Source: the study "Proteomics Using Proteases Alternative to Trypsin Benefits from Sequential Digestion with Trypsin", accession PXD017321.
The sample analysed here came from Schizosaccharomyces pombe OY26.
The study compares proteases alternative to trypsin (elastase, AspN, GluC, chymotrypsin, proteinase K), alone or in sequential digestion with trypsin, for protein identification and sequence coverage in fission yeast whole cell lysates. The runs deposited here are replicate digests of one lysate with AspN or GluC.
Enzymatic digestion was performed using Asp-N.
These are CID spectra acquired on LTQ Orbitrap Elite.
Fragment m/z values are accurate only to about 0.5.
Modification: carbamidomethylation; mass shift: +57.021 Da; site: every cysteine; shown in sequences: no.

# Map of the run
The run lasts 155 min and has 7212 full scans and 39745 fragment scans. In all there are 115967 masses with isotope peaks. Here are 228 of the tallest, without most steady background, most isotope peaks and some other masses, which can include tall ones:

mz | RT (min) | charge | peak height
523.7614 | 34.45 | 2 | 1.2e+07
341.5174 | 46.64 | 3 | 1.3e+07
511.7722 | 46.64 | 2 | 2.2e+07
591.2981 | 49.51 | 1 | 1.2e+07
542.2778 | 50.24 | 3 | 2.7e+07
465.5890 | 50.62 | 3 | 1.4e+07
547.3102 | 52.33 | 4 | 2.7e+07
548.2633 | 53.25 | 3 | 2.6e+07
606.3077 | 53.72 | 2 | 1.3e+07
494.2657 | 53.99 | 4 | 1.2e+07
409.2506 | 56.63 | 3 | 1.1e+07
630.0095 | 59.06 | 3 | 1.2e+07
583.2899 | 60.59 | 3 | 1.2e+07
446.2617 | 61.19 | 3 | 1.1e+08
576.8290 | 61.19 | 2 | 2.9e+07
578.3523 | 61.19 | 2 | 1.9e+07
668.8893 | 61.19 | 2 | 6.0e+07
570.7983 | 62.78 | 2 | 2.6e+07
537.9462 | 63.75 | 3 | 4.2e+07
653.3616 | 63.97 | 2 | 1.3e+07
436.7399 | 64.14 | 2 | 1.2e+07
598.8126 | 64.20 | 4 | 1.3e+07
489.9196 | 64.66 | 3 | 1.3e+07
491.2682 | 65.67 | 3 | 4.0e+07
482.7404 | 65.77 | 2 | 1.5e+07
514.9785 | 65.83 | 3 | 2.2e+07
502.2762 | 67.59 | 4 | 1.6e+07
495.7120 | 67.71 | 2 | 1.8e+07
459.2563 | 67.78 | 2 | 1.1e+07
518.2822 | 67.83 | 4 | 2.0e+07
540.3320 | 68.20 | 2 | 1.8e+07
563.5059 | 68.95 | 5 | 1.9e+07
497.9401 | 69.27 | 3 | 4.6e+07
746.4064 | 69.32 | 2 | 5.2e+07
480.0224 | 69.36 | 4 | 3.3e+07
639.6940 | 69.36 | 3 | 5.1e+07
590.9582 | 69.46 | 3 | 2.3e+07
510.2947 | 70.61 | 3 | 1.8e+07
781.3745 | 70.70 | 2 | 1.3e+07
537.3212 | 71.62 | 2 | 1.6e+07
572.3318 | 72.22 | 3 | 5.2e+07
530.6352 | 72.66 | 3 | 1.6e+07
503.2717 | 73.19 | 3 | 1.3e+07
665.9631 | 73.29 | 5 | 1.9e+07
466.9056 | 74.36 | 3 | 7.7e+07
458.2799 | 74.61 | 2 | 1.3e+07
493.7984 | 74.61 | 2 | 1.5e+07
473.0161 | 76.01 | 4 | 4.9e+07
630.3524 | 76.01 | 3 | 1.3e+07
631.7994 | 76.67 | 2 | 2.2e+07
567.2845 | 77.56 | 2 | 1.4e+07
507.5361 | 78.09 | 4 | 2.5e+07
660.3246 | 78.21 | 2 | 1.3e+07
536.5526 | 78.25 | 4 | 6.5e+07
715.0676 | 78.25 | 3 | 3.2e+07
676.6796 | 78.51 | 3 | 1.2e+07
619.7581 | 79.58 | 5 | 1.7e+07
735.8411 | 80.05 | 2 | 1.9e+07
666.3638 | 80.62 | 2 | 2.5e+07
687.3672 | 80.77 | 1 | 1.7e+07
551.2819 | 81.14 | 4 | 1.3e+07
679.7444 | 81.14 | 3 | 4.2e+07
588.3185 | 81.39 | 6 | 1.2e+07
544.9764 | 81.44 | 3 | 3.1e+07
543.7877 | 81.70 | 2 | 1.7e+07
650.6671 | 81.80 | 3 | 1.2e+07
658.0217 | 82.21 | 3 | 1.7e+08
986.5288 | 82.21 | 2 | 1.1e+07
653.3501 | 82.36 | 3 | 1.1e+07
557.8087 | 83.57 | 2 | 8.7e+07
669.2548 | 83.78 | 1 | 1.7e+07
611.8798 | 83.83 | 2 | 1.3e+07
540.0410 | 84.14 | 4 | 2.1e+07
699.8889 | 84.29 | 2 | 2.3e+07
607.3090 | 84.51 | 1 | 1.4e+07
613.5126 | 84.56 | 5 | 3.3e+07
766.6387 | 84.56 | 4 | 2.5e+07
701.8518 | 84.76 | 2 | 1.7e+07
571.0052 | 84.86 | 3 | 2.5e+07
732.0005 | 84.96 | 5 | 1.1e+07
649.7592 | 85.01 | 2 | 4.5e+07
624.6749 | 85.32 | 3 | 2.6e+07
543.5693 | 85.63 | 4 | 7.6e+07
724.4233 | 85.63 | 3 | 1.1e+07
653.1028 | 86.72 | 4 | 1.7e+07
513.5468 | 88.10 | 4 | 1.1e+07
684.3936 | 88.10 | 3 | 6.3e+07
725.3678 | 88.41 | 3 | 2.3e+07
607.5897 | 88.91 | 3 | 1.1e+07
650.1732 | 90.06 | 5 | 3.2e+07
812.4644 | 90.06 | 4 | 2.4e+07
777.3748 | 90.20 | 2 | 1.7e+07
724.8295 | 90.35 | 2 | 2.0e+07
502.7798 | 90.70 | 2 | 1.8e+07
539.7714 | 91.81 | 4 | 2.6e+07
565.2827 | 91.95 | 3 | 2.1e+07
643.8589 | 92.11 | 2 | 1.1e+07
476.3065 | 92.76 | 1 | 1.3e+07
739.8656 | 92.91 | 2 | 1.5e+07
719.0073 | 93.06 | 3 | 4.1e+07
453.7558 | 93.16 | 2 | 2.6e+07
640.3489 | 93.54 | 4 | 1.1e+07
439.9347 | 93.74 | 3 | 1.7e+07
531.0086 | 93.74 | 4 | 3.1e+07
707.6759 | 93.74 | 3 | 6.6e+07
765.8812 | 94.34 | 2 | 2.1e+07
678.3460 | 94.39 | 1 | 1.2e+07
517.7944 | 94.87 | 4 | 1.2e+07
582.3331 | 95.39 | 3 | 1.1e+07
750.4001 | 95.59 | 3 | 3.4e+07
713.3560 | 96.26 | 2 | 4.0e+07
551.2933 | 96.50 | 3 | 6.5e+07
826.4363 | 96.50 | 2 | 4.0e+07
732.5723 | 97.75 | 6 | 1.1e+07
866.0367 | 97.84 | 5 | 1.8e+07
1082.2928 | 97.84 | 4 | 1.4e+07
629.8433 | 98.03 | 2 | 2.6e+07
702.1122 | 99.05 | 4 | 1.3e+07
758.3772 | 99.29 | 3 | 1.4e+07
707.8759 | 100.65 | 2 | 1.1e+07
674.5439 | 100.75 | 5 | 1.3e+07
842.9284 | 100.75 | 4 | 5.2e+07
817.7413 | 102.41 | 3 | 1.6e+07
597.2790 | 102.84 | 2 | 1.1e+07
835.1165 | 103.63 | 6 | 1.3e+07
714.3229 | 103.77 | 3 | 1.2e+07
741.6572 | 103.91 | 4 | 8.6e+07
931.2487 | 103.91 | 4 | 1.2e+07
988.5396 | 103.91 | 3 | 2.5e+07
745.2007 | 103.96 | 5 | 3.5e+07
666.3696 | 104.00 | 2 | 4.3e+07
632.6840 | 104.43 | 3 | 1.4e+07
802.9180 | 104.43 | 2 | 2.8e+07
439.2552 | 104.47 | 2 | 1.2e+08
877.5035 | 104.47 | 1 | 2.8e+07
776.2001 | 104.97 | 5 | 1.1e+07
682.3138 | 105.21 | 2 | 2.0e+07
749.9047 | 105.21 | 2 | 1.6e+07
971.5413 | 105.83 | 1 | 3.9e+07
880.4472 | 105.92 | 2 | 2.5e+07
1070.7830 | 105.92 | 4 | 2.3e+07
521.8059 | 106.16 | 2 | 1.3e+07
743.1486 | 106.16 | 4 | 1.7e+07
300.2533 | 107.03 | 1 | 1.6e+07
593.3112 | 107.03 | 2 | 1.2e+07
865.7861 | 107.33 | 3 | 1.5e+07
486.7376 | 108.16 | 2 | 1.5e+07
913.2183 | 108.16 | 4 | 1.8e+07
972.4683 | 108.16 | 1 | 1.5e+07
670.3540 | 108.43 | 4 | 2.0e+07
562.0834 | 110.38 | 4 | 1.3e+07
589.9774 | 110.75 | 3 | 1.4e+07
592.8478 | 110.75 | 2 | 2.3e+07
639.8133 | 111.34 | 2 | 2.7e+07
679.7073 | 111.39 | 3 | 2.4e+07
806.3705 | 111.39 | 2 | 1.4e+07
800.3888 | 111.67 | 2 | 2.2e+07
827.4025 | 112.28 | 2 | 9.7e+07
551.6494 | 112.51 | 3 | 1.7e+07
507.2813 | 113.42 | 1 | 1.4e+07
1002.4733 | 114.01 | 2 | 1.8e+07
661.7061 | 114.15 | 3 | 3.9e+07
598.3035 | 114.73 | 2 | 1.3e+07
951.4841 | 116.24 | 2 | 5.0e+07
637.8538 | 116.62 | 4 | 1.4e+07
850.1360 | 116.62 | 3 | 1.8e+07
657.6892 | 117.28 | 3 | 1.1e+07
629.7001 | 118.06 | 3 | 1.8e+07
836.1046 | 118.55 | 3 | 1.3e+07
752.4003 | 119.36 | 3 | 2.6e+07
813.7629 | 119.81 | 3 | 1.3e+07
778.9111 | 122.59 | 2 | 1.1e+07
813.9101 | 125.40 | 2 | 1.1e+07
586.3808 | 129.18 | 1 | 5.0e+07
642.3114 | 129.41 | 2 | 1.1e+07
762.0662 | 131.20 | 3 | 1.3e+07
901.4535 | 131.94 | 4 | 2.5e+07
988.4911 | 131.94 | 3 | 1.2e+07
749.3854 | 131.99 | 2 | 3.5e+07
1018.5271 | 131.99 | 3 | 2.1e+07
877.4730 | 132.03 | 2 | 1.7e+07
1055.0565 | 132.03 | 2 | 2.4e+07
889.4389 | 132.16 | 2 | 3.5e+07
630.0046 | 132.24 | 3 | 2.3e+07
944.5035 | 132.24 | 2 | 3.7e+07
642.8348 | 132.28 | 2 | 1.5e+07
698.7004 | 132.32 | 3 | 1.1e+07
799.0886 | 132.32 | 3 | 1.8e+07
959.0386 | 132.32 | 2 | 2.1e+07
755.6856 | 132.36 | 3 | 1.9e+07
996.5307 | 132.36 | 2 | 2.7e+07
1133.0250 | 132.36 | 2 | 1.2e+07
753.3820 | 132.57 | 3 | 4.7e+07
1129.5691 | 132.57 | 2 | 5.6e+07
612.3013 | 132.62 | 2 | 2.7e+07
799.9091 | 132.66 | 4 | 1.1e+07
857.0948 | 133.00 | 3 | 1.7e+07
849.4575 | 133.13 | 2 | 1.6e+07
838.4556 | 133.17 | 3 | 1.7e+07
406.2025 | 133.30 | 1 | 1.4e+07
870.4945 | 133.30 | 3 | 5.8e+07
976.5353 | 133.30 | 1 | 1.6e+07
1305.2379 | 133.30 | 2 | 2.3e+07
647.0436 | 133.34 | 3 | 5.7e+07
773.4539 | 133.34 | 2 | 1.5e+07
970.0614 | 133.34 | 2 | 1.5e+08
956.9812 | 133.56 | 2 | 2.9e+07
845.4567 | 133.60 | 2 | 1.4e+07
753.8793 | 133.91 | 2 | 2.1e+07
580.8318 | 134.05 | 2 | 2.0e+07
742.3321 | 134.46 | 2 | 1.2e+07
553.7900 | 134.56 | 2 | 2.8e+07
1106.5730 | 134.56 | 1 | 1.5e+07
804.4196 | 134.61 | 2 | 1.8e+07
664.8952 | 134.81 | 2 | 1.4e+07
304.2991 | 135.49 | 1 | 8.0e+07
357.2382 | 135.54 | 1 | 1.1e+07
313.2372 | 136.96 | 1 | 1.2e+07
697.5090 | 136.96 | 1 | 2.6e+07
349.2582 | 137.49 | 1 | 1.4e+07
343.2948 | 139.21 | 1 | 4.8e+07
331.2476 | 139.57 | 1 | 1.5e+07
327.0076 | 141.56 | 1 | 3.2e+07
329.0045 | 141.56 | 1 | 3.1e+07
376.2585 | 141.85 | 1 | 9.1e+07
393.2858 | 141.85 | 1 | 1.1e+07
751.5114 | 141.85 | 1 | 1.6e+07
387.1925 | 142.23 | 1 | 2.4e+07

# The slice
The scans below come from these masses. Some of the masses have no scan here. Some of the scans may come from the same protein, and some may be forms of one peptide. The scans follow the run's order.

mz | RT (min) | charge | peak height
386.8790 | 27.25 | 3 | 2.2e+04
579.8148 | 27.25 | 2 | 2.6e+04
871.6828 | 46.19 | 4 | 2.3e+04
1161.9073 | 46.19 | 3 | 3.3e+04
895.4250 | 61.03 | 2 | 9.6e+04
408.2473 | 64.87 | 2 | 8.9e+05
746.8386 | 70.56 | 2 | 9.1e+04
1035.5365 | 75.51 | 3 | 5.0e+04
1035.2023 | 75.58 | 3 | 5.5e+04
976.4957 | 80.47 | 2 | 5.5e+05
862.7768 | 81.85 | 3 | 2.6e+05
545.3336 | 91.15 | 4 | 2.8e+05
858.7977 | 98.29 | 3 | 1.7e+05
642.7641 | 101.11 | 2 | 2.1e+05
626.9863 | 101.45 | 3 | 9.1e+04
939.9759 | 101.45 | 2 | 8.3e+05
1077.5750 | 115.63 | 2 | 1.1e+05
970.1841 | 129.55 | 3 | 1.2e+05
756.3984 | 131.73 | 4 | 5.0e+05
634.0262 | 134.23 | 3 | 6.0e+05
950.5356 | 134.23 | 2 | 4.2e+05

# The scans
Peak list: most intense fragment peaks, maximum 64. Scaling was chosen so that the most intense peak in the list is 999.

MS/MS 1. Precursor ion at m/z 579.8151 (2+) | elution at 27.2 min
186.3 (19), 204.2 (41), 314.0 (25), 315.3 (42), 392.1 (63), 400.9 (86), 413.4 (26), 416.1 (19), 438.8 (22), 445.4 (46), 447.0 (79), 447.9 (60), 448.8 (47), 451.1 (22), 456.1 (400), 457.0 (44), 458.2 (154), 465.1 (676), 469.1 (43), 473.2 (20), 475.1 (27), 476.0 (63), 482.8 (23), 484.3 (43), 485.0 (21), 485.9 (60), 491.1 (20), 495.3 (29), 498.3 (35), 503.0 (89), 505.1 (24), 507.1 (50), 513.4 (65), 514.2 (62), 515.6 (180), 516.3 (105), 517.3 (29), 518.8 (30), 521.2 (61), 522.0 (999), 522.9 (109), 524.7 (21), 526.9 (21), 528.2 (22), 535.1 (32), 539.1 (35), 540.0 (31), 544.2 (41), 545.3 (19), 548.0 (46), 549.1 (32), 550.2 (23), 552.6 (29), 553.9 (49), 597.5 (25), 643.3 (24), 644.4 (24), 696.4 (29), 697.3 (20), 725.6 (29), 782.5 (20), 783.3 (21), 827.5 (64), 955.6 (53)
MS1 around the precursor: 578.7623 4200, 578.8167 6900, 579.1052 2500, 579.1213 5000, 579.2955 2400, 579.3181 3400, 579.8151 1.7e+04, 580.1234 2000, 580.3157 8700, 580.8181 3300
Peak labels: 465.1 (y8++) | 515.6 (b4+) | 516.3 (y5+) | 400.9 (y7++) | 827.5 (b7+) | 955.6 (b8+) | 445.4 (y4+) | 315.3 (y3-NH3+) | 204.2 (y2+) | 696.4 (b6-H2O+) | 517.3 (y5+ 13C) | 643.3 (b5+) | 186.3 (y2-H2O+)
Potential peptides:
#1 DDQRKALQGK	very strong, 99%

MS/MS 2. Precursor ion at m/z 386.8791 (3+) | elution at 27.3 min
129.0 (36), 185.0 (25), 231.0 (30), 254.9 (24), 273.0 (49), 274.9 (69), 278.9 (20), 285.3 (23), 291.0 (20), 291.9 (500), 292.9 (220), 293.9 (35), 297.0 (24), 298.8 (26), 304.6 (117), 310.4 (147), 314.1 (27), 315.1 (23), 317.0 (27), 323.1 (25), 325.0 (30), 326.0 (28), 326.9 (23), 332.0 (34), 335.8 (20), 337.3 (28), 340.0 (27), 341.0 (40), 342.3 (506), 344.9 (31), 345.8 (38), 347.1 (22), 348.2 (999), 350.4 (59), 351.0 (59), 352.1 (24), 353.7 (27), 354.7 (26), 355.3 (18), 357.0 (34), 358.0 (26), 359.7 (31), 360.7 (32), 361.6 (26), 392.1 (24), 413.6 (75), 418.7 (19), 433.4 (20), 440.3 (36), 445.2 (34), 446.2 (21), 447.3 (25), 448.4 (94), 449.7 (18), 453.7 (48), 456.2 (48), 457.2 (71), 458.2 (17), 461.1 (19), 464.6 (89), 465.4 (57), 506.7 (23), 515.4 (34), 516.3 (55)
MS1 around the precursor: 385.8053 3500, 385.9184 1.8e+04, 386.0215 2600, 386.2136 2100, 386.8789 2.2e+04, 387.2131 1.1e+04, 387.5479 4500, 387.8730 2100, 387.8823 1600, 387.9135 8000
Same neutral mass as scan 1, at another charge and at about the same time. Recurring here: that scan's y4+, y5+ and y8++.
Peak labels: 310.4 (y8+++) | 464.6 (y8++) | 516.3 (y5+) | 445.2 (y4+) | 231.0 (b2+)
Potential peptides:
#1 DDQRKALQGK	very strong, 99%

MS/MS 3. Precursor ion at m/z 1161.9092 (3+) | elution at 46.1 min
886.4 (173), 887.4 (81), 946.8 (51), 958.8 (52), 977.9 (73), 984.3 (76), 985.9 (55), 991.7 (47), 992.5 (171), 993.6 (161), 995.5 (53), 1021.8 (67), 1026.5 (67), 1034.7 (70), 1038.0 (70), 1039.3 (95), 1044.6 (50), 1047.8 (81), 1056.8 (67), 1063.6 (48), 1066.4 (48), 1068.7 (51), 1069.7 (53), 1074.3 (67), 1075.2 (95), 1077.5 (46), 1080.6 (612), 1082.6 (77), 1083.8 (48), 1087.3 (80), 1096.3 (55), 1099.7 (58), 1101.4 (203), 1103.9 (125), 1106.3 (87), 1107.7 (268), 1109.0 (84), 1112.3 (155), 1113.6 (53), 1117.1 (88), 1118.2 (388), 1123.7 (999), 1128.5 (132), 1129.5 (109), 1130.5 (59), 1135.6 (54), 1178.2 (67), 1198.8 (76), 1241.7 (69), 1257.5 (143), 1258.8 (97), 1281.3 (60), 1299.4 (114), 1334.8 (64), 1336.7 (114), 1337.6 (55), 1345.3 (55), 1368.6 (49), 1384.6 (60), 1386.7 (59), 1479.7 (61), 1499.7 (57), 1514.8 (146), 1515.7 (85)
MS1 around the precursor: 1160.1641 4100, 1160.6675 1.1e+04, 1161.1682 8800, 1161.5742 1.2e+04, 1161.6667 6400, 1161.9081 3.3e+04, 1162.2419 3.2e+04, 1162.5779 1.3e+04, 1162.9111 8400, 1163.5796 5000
Peak labels: 1123.7 (y27+++) | 1080.6 (y26+++) | 1107.7 (y18++) | 1101.4 (b27+++) | 886.4 (y7+) | 992.5 (y16++) | 1514.8 (y12+) | 1257.5 (y10+) | 1128.5 (y9+) | 1299.4 (b21++) | 1129.5 (y9+ 13C) | 1039.3 (b25+++) | 1515.7 (y12+ 13C) | 887.4 (y7+ 13C) | 1178.2 (b19++) | 1334.8 (b22++) | 1281.3 (y21++) | 1386.7 (y11+) | 1499.7 (b12+) | 1345.3 (y22++) | 1113.6 (b18++) | 1368.6 (y11-H2O+)
Potential peptides:
#1 DEKHKRQFEATENAKRKEEIEAQYREGY selected as M+1	strong, 90%

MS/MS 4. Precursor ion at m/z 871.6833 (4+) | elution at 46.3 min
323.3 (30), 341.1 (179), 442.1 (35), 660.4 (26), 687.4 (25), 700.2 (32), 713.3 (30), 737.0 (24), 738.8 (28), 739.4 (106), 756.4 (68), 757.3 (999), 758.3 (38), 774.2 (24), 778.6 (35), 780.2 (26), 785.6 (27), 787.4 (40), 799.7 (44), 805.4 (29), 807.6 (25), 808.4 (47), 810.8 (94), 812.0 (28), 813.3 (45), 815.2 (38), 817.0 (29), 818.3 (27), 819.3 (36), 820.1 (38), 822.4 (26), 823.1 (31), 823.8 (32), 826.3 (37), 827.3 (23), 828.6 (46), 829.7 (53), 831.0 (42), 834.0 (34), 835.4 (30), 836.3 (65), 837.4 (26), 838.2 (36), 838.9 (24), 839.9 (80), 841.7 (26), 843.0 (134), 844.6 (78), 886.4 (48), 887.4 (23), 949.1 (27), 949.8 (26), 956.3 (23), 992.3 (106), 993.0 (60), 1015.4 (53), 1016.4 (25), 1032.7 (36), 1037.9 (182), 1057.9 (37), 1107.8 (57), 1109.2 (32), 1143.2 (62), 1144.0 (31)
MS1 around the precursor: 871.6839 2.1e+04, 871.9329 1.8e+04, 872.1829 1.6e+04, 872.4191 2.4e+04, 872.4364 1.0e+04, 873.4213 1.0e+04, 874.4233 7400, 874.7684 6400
Peak labels: 1037.9 (y25+++) | 843.0 (b14++) | 992.3 (y16++ or y24+++) | 1015.4 (y8+) | 886.4 (y7+) | 815.2 (y6+) | 1016.4 (y8+ 13C) | 887.4 (y7+ 13C)
Potential peptides:
#1 DEKHKRQFEATENAKRKEEIEAQYREGY selected as M+1	very strong, 98%

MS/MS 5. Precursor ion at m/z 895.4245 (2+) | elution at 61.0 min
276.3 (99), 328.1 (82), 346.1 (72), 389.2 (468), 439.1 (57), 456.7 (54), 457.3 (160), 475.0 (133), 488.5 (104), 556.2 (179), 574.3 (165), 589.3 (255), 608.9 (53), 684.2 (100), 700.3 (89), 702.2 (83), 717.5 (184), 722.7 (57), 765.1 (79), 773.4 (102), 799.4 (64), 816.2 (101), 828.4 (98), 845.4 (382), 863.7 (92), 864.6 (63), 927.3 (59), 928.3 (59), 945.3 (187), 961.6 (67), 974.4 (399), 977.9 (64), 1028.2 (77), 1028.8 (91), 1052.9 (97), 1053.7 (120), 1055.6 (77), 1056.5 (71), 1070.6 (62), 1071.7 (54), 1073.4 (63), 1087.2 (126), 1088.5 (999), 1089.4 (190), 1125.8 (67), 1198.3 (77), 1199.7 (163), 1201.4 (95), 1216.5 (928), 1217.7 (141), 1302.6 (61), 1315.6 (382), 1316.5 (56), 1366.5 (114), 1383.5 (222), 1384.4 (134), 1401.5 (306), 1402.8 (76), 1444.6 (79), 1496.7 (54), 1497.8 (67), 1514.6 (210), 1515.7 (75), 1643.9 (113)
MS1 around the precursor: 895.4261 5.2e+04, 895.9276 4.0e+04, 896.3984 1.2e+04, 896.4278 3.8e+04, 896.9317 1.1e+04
Peak labels: 1088.5 (y9+) | 1216.5 (y10+) | 389.2 (y3+) | 974.4 (y8+) | 845.4 (y7+) | 1315.6 (y11+) | 1401.5 (b12+) | 589.3 (y5+) | 1383.5 (b12-H2O+) | 1514.6 (b13+) | 1089.4 (y9+ 13C) | 945.3 (b8+) | 717.5 (y6+) | 556.2 (b5-H2O+) | 574.3 (b5+) | 1217.7 (y10+ 13C) | 1384.4 (b12-H2O+ 13C) | 475.0 (b4+) | 1643.9 (b14+) | 488.5 (y4+) | 773.4 (y13++) | 816.2 (b7+) | 684.2 (b6-H2O+) | 276.3 (y2+) | 828.4 (y7-NH3+) | 1201.4 (b10+) | 700.3 (y6-NH3+) | 702.2 (b6+) | 328.1 (b3-H2O+) | 1444.6 (y12+) | 1515.7 (b13+ 13C) | 346.1 (b3+) | 1497.8 (b13-NH3+) | 799.4 (b7-NH3+) | 1073.4 (b9+) | 1070.6 (y9-H2O+) | 1302.6 (b11+) | 927.3 (b8-H2O+) | 722.7 (y12++) | 1316.5 (y11+ 13C) | 1496.7 (b13-H2O+) | 1071.7 (y9-H2O+ 13C) | 608.9 (y10++)
Potential peptides:
#1 DETEVQNEQQTVIEK	very strong, 99%

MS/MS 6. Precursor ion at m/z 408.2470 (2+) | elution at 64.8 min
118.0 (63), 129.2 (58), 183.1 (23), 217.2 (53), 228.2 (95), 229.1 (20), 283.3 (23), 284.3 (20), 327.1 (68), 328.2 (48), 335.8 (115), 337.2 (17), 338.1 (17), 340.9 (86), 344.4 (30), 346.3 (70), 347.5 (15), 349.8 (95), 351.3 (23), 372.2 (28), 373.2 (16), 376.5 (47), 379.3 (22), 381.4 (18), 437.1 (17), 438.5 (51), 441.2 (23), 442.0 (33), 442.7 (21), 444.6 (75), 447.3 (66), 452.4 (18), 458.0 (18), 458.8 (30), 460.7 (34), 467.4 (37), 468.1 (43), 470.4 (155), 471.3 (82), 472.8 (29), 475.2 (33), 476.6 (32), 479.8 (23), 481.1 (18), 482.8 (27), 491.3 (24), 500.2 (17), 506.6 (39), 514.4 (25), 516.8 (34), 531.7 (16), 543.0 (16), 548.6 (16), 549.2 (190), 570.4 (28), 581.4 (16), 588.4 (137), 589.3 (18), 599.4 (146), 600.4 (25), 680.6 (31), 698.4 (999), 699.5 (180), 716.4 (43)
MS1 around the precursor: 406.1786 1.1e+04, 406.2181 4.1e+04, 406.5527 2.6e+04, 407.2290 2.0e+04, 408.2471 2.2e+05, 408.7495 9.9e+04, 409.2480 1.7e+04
Peak labels: 698.4 (b6+) | 699.5 (b6+ 13C) | 470.4 (b4+) | 599.4 (b5+) | 588.4 (y5+) | 228.2 (b2+) | 349.8 (b6++ or y6-H2O++) | 340.9 (b6-H2O++) | 346.3 (y3+) | 118.0 (y1+) | 217.2 (y2+) | 716.4 (y6+) | 475.2 (y4+) | 570.4 (y5-H2O+) | 600.4 (b5+ 13C) | 589.3 (y5+ 13C)
Potential peptides:
#1 VKLEEVV	very strong, 98%

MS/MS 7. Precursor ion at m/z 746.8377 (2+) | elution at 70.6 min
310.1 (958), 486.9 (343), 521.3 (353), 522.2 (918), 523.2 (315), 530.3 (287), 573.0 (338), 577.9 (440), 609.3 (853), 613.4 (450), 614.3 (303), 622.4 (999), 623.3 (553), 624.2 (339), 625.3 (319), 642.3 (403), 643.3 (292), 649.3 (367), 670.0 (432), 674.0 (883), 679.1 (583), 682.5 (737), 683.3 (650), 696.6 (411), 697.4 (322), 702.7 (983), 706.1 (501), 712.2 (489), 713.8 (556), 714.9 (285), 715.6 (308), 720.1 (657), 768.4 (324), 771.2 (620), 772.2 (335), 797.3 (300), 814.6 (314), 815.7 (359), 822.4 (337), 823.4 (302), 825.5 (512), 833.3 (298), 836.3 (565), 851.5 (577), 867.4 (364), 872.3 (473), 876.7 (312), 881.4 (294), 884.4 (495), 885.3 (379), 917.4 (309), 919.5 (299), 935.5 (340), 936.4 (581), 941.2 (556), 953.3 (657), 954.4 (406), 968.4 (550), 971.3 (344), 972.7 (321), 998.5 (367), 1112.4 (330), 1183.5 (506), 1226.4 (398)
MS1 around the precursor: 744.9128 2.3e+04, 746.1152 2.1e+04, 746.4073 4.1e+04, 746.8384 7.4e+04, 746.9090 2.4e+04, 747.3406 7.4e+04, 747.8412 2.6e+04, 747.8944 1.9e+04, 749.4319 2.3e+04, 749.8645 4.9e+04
Peak labels: 310.1 (y2+) | 522.2 (y4+) | 609.3 (y5+) | 682.5 (y11++) | 771.2 (b6+) | 851.5 (y7+) | 1183.5 (b10+) | 884.4 (b7+) | 642.3 (b5+) | 998.5 (y8+) | 971.3 (b8+) | 772.2 (b6+ 13C) | 1112.4 (y9+) | 523.2 (y4+ 13C) | 833.3 (y7-H2O+)
Potential peptides:
#1 [Acetyl]-SHNNFELSPDYK	very strong, 99%

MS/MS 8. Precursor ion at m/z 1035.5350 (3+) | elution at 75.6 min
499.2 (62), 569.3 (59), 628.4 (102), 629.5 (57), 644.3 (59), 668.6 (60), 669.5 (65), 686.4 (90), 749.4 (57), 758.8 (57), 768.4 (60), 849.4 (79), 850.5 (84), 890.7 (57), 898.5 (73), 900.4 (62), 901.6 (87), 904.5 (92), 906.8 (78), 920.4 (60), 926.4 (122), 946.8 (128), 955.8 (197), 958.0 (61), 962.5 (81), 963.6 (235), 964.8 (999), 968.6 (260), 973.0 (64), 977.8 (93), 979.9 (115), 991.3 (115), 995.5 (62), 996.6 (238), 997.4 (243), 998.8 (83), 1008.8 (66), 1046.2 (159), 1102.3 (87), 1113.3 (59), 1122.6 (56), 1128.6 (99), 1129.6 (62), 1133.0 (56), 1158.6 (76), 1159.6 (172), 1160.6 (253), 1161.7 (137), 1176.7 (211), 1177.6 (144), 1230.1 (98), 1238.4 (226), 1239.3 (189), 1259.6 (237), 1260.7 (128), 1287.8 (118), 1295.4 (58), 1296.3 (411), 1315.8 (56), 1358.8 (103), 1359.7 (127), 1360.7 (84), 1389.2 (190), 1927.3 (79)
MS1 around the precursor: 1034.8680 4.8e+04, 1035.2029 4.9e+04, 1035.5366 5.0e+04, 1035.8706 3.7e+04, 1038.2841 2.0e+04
Peak labels: 964.8 (y16++) | 1296.3 (y22++) | 996.6 (b10-NH3+) | 1176.7 (b11+) | 1389.2 (y24++) | 1159.6 (y19++ or b11-NH3+) | 1046.2 (y17++) | 1177.6 (b11+ 13C) | 1359.7 (y11+) | 926.4 (y24+++) | 1358.8 (b24++) | 628.4 (b6+) | 904.5 (y7+) | 1360.7 (y11+ 13C) | 1158.6 (b11-H2O+) | 995.5 (b10-H2O+) | 900.4 (b9+) | 768.4 (b8-H2O+)
Potential peptides:
#1 DVLGKDGTNIYPTQNQVVEQKQ[Deamidated]MQQKL selected as M+1	very weak, 25%
#2 DVLGKDGTNIYPTQNQVVEQKQMQ[Deamidated]QKL selected as M+1	very weak, 20%
#3 DVLGKDGTNIYPTQN[Deamidated]QVVEQKQMQQKL selected as M+1	very weak, 15%
#4 DVLGKDGTNIYPTQNQVVEQKQMQQ[Deamidated]KL selected as M+1	very weak, 10%

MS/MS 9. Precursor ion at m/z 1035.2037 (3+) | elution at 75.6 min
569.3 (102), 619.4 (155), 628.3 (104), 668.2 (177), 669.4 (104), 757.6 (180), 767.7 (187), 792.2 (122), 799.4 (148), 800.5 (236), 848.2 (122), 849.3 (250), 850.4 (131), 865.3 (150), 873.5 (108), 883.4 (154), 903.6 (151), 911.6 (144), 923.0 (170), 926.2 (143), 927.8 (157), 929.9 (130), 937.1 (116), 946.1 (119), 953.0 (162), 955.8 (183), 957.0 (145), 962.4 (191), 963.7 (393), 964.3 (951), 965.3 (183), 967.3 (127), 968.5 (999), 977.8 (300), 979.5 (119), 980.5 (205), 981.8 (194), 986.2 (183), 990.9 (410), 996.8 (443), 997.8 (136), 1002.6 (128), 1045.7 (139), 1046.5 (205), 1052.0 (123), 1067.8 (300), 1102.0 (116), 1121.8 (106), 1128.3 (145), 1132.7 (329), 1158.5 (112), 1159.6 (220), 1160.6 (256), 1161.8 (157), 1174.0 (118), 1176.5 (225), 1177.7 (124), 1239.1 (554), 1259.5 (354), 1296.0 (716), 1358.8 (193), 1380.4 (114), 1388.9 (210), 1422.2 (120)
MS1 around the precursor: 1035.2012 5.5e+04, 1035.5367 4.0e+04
Peak labels: 964.3 (y16++) | 1296.0 (y22++) | 996.8 (y26+++) | 1259.5 (y10+) | 1160.6 (y9+) | 1176.5 (b11+) | 1159.6 (b11-NH3+ or y19++) | 1358.8 (y11+) | 668.2 (b7-NH3+) | 883.4 (b9-NH3+) | 903.6 (y7+) | 1045.7 (y17++) | 1177.7 (b11+ 13C) | 1422.2 (b25++) | 1102.0 (y18++) | 1158.5 (b11-H2O+) | 628.3 (b6+)
Potential peptides:
#1 DVLGKDGTNIYPTQNQVVEQKQMQQKL selected as M+1	strong, 90%

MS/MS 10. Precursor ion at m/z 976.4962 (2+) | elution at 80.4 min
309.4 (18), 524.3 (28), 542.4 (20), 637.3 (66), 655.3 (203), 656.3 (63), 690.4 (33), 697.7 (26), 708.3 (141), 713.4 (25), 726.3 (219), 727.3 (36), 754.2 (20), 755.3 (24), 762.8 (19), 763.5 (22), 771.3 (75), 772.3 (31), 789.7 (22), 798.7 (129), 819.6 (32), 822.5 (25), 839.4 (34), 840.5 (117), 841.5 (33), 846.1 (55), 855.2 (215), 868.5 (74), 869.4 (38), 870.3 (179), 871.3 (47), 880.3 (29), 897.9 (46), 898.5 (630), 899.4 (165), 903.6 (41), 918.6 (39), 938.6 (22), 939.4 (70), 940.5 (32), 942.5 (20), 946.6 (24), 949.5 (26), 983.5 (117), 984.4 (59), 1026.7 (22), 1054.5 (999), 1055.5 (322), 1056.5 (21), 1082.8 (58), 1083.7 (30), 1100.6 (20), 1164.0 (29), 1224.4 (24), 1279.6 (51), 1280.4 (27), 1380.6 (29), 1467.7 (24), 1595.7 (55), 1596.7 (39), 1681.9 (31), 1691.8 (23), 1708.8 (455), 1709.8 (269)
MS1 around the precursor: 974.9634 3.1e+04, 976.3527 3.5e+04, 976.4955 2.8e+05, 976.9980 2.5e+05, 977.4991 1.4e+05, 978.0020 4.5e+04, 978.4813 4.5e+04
Peak labels: 1054.5 (b10+) | 898.5 (y10+) | 1708.8 (y18+) | 1055.5 (b10+ 13C) | 1709.8 (y18+ 13C) | 726.3 (y8-H2O+) | 855.2 (y18++ or b18++) | 655.3 (y7-H2O+) | 870.3 (b8+) | 899.4 (y10+ 13C) | 798.7 (b17++) | 983.5 (b9+) | 771.3 (b7+) | 984.4 (b9+ 13C) | 1595.7 (b17+) | 1279.6 (b13+) | 871.3 (b8+ 13C) | 1596.7 (b17+ 13C) | 772.3 (b7+ 13C) | 1380.6 (b14+) | 1280.4 (b13+ 13C) | 1467.7 (b15+) | 754.2 (b7-NH3+)
Potential peptides:
#1 DQRGANEVIAPGATSGALPQ	weak, 55%
#2 DRQGANEVIAPGATSGALPQ	weak, 45%
Two adjacent residues could be the other way round.

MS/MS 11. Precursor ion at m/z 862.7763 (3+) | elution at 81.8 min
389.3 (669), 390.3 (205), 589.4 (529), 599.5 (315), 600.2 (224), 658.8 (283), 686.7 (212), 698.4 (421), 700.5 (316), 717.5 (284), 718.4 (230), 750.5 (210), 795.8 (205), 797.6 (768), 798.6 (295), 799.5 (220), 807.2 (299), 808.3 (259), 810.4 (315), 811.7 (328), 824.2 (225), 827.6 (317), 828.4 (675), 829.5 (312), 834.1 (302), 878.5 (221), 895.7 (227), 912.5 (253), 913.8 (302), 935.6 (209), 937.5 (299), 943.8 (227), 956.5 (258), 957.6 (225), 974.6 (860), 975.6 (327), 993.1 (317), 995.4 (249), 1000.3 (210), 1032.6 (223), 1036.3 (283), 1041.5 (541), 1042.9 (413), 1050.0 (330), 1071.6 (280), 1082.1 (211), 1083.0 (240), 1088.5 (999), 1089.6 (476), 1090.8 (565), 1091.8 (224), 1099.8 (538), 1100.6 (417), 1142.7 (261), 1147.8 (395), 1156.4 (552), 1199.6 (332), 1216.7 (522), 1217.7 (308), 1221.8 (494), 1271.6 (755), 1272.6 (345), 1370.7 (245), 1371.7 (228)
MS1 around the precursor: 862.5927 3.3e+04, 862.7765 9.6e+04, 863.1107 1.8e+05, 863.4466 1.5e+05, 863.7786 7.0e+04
Relative to scan 5, this peptide measures about 796.47 Da heavier. Recurring here: scan 5's y3+, y5+, y6+, y8+, y9+ and y10+. Shifted by that mass: that scan's b3+ to 1142.7 (b10+ here), b4+ to 1271.6 (b11+ here), b5+ to 1370.7 (b12+ here).
Peak labels: 1088.5 (y9+) | 974.6 (y8+) | 797.6 (b7+) | 1271.6 (b11+) | 389.3 (y3+) | 1156.4 (b20++) | 1099.8 (b19++) | 589.4 (y5+) | 1216.7 (y10+) | 1089.6 (y9+ 13C) | 698.4 (b6+) | 1272.6 (b11+ 13C) | 1050.0 (b18++) | 975.6 (y8+ 13C) | 599.5 (b5+) | 1217.7 (y10+ 13C) | 807.2 (b14++) | 798.6 (b7+ 13C) | 717.5 (y6+) | 658.8 (y11++) | 1071.6 (y9-NH3+) | 1142.7 (b10+) | 956.5 (y8-H2O+) | 912.5 (b8+) | 1370.7 (b12+) | 1371.7 (b12+ 13C) | 895.7 (y15++) | 935.6 (b16++) | 390.3 (y3+ 13C)
Potential peptides:
#1 VKLEEVVDETEVQNEQQTVIEK	very strong, 99%

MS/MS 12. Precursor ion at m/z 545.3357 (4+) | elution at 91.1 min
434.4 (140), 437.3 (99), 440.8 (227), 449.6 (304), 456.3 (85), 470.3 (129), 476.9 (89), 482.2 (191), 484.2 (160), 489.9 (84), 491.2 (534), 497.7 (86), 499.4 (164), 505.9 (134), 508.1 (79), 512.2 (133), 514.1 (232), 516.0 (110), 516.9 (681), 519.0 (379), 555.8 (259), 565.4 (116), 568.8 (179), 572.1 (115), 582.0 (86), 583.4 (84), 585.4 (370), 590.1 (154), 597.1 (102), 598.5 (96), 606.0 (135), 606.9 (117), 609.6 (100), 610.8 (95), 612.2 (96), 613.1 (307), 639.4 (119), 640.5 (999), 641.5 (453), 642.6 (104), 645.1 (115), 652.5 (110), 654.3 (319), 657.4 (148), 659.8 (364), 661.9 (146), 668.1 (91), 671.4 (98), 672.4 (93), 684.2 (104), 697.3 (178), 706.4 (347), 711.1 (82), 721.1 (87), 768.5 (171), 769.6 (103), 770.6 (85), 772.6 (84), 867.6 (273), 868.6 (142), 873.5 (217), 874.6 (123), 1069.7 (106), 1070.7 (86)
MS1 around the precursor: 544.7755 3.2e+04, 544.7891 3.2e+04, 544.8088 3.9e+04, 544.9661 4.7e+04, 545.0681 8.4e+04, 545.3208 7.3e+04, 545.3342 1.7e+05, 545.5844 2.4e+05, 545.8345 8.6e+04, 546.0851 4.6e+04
Peak labels: 640.5 (b6+) | 659.8 (b17+++) | 706.4 (y12++) | 449.6 (b8++) | 873.5 (y7+) | 768.5 (b7+) | 505.9 (b9++) | 874.6 (y7+ 13C) | 1069.7 (y9+) | 769.6 (b7+ 13C) | 1070.7 (y9+ 13C) | 456.3 (b4+) | 772.6 (y6+)
Potential peptides:
#1 DRIAALKEIVPVTWRVKIA	very strong, 99%

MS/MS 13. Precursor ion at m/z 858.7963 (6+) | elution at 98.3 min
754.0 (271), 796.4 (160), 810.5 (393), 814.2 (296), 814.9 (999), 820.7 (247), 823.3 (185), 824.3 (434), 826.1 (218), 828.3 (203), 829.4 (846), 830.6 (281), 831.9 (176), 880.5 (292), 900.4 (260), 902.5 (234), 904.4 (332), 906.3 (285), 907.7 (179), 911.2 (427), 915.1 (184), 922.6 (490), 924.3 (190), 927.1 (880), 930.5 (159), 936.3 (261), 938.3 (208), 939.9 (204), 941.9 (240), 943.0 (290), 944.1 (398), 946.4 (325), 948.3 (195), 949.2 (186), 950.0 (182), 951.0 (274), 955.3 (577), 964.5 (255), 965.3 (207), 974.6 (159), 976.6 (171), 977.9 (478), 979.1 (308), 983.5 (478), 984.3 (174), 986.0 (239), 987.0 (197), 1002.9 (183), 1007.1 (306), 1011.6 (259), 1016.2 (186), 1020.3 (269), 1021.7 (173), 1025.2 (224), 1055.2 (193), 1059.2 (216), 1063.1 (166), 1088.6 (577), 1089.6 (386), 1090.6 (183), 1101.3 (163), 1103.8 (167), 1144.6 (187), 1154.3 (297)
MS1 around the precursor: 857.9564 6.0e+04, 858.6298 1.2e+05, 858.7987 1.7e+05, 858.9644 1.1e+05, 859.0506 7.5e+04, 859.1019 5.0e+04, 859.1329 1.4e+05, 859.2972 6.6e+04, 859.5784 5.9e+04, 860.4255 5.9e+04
Peak labels: nothing assigned
Potential peptides: no reliable match

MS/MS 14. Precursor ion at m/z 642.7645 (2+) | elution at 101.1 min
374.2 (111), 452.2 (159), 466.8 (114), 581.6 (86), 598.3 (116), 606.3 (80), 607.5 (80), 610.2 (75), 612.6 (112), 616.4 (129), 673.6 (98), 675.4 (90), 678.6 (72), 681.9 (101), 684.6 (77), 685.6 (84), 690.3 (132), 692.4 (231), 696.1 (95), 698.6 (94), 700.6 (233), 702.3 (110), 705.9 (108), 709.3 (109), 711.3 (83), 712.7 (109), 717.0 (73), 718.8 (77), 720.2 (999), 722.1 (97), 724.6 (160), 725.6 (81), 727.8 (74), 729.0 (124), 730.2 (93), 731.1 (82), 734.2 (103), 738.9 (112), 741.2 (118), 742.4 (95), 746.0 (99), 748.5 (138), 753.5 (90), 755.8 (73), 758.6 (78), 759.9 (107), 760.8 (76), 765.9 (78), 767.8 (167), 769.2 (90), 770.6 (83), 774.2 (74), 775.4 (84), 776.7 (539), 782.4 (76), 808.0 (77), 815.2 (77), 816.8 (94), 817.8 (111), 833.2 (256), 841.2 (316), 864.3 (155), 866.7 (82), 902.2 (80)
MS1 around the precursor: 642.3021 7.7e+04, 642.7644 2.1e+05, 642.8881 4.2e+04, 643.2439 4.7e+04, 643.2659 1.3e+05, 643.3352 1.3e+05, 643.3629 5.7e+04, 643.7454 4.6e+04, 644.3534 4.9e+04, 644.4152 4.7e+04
Peak labels: nothing assigned
Potential peptides: no reliable match

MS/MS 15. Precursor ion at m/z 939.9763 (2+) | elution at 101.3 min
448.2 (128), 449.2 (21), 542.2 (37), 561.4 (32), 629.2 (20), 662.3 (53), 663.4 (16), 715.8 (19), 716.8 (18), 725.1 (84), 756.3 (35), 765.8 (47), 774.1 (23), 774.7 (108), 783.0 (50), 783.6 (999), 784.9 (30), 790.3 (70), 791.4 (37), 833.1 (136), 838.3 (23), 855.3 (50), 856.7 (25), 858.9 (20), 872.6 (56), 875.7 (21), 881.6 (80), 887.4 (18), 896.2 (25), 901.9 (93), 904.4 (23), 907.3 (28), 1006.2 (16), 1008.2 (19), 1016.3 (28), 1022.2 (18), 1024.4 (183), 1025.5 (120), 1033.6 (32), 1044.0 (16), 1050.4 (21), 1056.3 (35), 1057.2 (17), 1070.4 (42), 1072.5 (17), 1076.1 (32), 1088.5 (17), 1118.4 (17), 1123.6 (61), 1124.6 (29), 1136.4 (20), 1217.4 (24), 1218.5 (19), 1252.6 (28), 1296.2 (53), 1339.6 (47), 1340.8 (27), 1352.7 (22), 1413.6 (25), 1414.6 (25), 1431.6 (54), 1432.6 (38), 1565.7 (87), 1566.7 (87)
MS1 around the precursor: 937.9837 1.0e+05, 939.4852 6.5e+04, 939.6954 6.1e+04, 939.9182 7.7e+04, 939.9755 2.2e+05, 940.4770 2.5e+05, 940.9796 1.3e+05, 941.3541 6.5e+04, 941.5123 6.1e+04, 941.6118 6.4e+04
Peak labels: 783.6 (y14++) | 1024.4 (y9+) | 833.1 (y15++) | 448.2 (y4+) | 1025.5 (y9+ 13C) | 1565.7 (y14+) | 1566.7 (y14+ 13C) | 881.6 (b16++) | 790.3 (y7+) | 1123.6 (y10+) | 1431.6 (b13+) | 662.3 (y6+) | 855.3 (b8+) | 1339.6 (y12+) | 1432.6 (b13+ 13C) | 791.4 (y7+ 13C) | 756.3 (b7+) | 561.4 (y5+) | 1124.6 (y10+ 13C) | 1252.6 (y11+) | 1340.8 (y12+ 13C) | 1414.6 (b13-NH3+) | 1413.6 (b13-H2O+) | 1217.4 (b11+) | 838.3 (b8-NH3+) | 449.2 (y4+ 13C) | 1218.5 (b11+ 13C) | 663.4 (y6+ 13C)
Potential peptides:
#1 DVVPESEVSFQTISSRV	very strong, 99%

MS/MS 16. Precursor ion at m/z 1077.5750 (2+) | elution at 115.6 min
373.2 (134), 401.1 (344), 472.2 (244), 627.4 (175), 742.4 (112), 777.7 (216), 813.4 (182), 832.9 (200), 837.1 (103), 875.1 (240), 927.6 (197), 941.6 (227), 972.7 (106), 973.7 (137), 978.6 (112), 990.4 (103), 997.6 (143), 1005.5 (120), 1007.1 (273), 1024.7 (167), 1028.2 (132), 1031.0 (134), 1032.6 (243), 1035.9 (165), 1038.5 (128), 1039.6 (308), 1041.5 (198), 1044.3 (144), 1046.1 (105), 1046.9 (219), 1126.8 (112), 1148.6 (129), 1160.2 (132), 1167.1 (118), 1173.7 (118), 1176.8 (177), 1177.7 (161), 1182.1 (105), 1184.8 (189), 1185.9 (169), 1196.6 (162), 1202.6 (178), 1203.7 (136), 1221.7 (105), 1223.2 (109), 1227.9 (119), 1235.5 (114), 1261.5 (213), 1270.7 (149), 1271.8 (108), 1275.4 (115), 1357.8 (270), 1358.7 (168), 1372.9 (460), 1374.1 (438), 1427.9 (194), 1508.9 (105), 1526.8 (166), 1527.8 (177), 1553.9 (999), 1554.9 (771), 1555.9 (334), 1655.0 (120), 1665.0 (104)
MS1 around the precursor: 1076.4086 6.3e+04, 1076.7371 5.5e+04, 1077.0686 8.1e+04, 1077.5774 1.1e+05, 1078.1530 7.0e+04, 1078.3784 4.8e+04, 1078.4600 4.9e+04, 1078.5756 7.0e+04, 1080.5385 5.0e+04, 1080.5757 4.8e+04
Peak labels: nothing assigned
Potential peptides: no reliable match

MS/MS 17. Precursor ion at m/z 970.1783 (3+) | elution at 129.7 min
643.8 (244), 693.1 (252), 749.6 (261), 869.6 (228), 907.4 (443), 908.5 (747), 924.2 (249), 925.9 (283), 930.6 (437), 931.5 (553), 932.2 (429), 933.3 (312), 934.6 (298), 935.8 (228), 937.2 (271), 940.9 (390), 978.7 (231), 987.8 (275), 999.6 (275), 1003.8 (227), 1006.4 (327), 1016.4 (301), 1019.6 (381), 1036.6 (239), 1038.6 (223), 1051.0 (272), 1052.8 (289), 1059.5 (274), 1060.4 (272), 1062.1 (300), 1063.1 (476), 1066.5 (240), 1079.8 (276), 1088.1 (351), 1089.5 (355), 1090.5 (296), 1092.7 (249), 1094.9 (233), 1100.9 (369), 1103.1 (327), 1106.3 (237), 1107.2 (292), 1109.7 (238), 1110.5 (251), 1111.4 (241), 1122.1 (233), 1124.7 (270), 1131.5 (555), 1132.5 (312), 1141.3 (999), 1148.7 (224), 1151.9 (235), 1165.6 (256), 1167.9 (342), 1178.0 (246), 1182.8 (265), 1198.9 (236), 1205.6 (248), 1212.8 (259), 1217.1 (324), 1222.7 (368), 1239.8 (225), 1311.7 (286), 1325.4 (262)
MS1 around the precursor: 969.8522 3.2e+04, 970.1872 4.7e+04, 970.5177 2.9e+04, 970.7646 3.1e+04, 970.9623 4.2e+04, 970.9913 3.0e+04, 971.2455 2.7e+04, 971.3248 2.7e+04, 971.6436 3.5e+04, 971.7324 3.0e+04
Peak labels: 908.5 (y25+++) | 932.2 (b9+ or y26+++) | 1019.6 (y10+) | 1089.5 (b20++) | 1103.1 (y20++) | 1311.7 (y12+) | 1325.4 (b24++) | 643.8 (b12++) | 1239.8 (y23++) | 1148.7 (y11+)
Potential peptides:
#1 DAPFN[Deamidated]SAVEKLLVIVYEGTEKSEKAVA	moderate, 70%

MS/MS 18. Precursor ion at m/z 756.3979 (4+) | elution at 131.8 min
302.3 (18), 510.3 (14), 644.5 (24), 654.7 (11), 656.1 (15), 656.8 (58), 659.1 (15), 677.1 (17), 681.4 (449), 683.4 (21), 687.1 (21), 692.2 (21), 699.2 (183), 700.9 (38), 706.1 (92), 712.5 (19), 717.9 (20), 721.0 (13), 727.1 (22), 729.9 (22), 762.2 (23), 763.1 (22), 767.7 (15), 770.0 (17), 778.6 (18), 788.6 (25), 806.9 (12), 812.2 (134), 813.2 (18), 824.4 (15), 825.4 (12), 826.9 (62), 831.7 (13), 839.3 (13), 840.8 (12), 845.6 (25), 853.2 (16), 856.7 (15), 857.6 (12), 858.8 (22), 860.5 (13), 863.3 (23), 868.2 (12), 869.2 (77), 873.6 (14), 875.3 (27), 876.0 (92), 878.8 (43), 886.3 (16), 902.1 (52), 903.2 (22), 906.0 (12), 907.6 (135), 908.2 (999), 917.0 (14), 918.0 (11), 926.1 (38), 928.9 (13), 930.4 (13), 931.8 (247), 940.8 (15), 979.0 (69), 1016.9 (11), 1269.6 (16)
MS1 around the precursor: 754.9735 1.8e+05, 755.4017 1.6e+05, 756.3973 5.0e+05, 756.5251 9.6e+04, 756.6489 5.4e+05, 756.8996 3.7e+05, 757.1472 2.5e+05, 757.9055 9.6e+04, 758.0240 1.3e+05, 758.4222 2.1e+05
Peak labels: 908.2 (y25+++) | 931.8 (y26+++) | 812.2 (y15++) | 706.1 (y13++) | 876.0 (y24+++) | 700.9 (b13++) | 788.6 (y22+++) | 644.5 (b12++)
Potential peptides:
#1 DDAPFNSAVEKLLVIVYEGTEKSEKAVA	strong, 90%

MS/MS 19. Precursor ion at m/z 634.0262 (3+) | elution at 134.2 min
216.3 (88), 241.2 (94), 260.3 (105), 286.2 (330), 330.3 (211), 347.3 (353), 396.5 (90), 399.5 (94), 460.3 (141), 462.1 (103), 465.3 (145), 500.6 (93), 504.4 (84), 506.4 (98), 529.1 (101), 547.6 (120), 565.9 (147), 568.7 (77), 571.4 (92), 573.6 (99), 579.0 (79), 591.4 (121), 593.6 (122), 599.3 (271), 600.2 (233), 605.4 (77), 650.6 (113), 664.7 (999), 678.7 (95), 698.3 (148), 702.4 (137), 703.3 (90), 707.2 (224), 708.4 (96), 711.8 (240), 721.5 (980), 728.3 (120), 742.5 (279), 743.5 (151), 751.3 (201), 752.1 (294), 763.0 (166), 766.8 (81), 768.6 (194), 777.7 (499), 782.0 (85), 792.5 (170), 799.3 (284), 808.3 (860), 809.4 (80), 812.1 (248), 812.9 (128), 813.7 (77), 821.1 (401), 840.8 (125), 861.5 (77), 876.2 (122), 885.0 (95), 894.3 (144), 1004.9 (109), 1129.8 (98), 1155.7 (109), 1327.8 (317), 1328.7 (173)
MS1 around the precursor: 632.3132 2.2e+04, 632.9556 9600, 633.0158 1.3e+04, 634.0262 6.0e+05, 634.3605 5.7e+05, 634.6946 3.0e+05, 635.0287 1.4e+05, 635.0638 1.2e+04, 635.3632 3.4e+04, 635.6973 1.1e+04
Peak labels: 664.7 (b12++) | 808.3 (y14++) | 777.7 (b14++) | 821.1 (b15++) | 347.3 (y3+) | 286.2 (b3+) | 1327.8 (b12+) | 812.1 (b15-H2O++) | 751.3 (y13++) | 768.6 (b14-H2O++) | 1328.7 (b12+ 13C) | 460.3 (y4+) | 702.4 (y6+) | 876.2 (b16-H2O++) | 650.6 (y11++) | 260.3 (y2+) | 573.6 (y5+) | 885.0 (b16++)
Potential peptides:
#1 DAVLTTLNELKELLSQI	very strong, 99%

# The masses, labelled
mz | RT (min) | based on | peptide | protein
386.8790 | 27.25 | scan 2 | DDQRKALQGK | SPAC12G12.07c
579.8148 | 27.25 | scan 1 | DDQRKALQGK | SPAC12G12.07c
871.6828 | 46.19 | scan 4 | DEKHKRQFEATENAKRKEEIEAQYREGY selected as M+1 | SPAC12G12.07c
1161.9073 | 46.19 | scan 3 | DEKHKRQFEATENAKRKEEIEAQYREGY selected as M+1 | SPAC12G12.07c
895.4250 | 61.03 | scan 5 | DETEVQNEQQTVIEK | tom22
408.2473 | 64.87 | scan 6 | VKLEEVV | tom22
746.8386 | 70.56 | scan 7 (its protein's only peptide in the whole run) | [Acetyl]-SHNNFELSPDYK | SPBC460.01c (rests on one peptide)
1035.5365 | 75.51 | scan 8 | DVLGKDGTNIYPTQNQVVEQKQ[Deamidated]MQQKL selected as M+1 (only a guess) | SPAC12G12.07c, if the peptide is right
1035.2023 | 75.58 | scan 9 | DVLGKDGTNIYPTQNQVVEQKQMQQKL selected as M+1 | SPAC12G12.07c
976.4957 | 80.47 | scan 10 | DQRGANEVIAPGATSGALPQ (uncertain) | tom22, if the peptide is right
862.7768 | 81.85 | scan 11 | VKLEEVVDETEVQNEQQTVIEK | tom22
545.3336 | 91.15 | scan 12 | DRIAALKEIVPVTWRVKIA | tom22
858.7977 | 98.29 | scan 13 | no label | -
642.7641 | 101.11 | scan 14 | no label | -
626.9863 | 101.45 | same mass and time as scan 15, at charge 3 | DVVPESEVSFQTISSRV | SPAC12G12.07c
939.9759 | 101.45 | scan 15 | DVVPESEVSFQTISSRV | SPAC12G12.07c
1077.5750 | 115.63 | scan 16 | no label | -
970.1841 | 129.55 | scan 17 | DAPFN[Deamidated]SAVEKLLVIVYEGTEKSEKAVA (uncertain) | SPAC12G12.07c, if the peptide is right
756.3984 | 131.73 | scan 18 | DDAPFNSAVEKLLVIVYEGTEKSEKAVA | SPAC12G12.07c
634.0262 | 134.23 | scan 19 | DAVLTTLNELKELLSQI | SPAC12G12.07c
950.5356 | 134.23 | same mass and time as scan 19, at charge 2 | DAVLTTLNELKELLSQI | SPAC12G12.07c

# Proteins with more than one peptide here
- Scans 1, 2, 3, 4, 9, 15, 18 and 19: 6 peptides of Uncharacterized protein C12G12.07c (SPAC12G12.07c, Q09871). These scans cover residues 60-86, 93-120, 146-173, 181-197 and 291-317 of its 412 residues. Scans 8 and 17 may belong here too.
- Scans 5, 6, 11 and 12: 4 peptides of Mitochondrial import receptor subunit tom22 (tom22, O13813). These scans cover residues 2-23 and 53-71 of its 144 residues. Scan 10 may belong here too.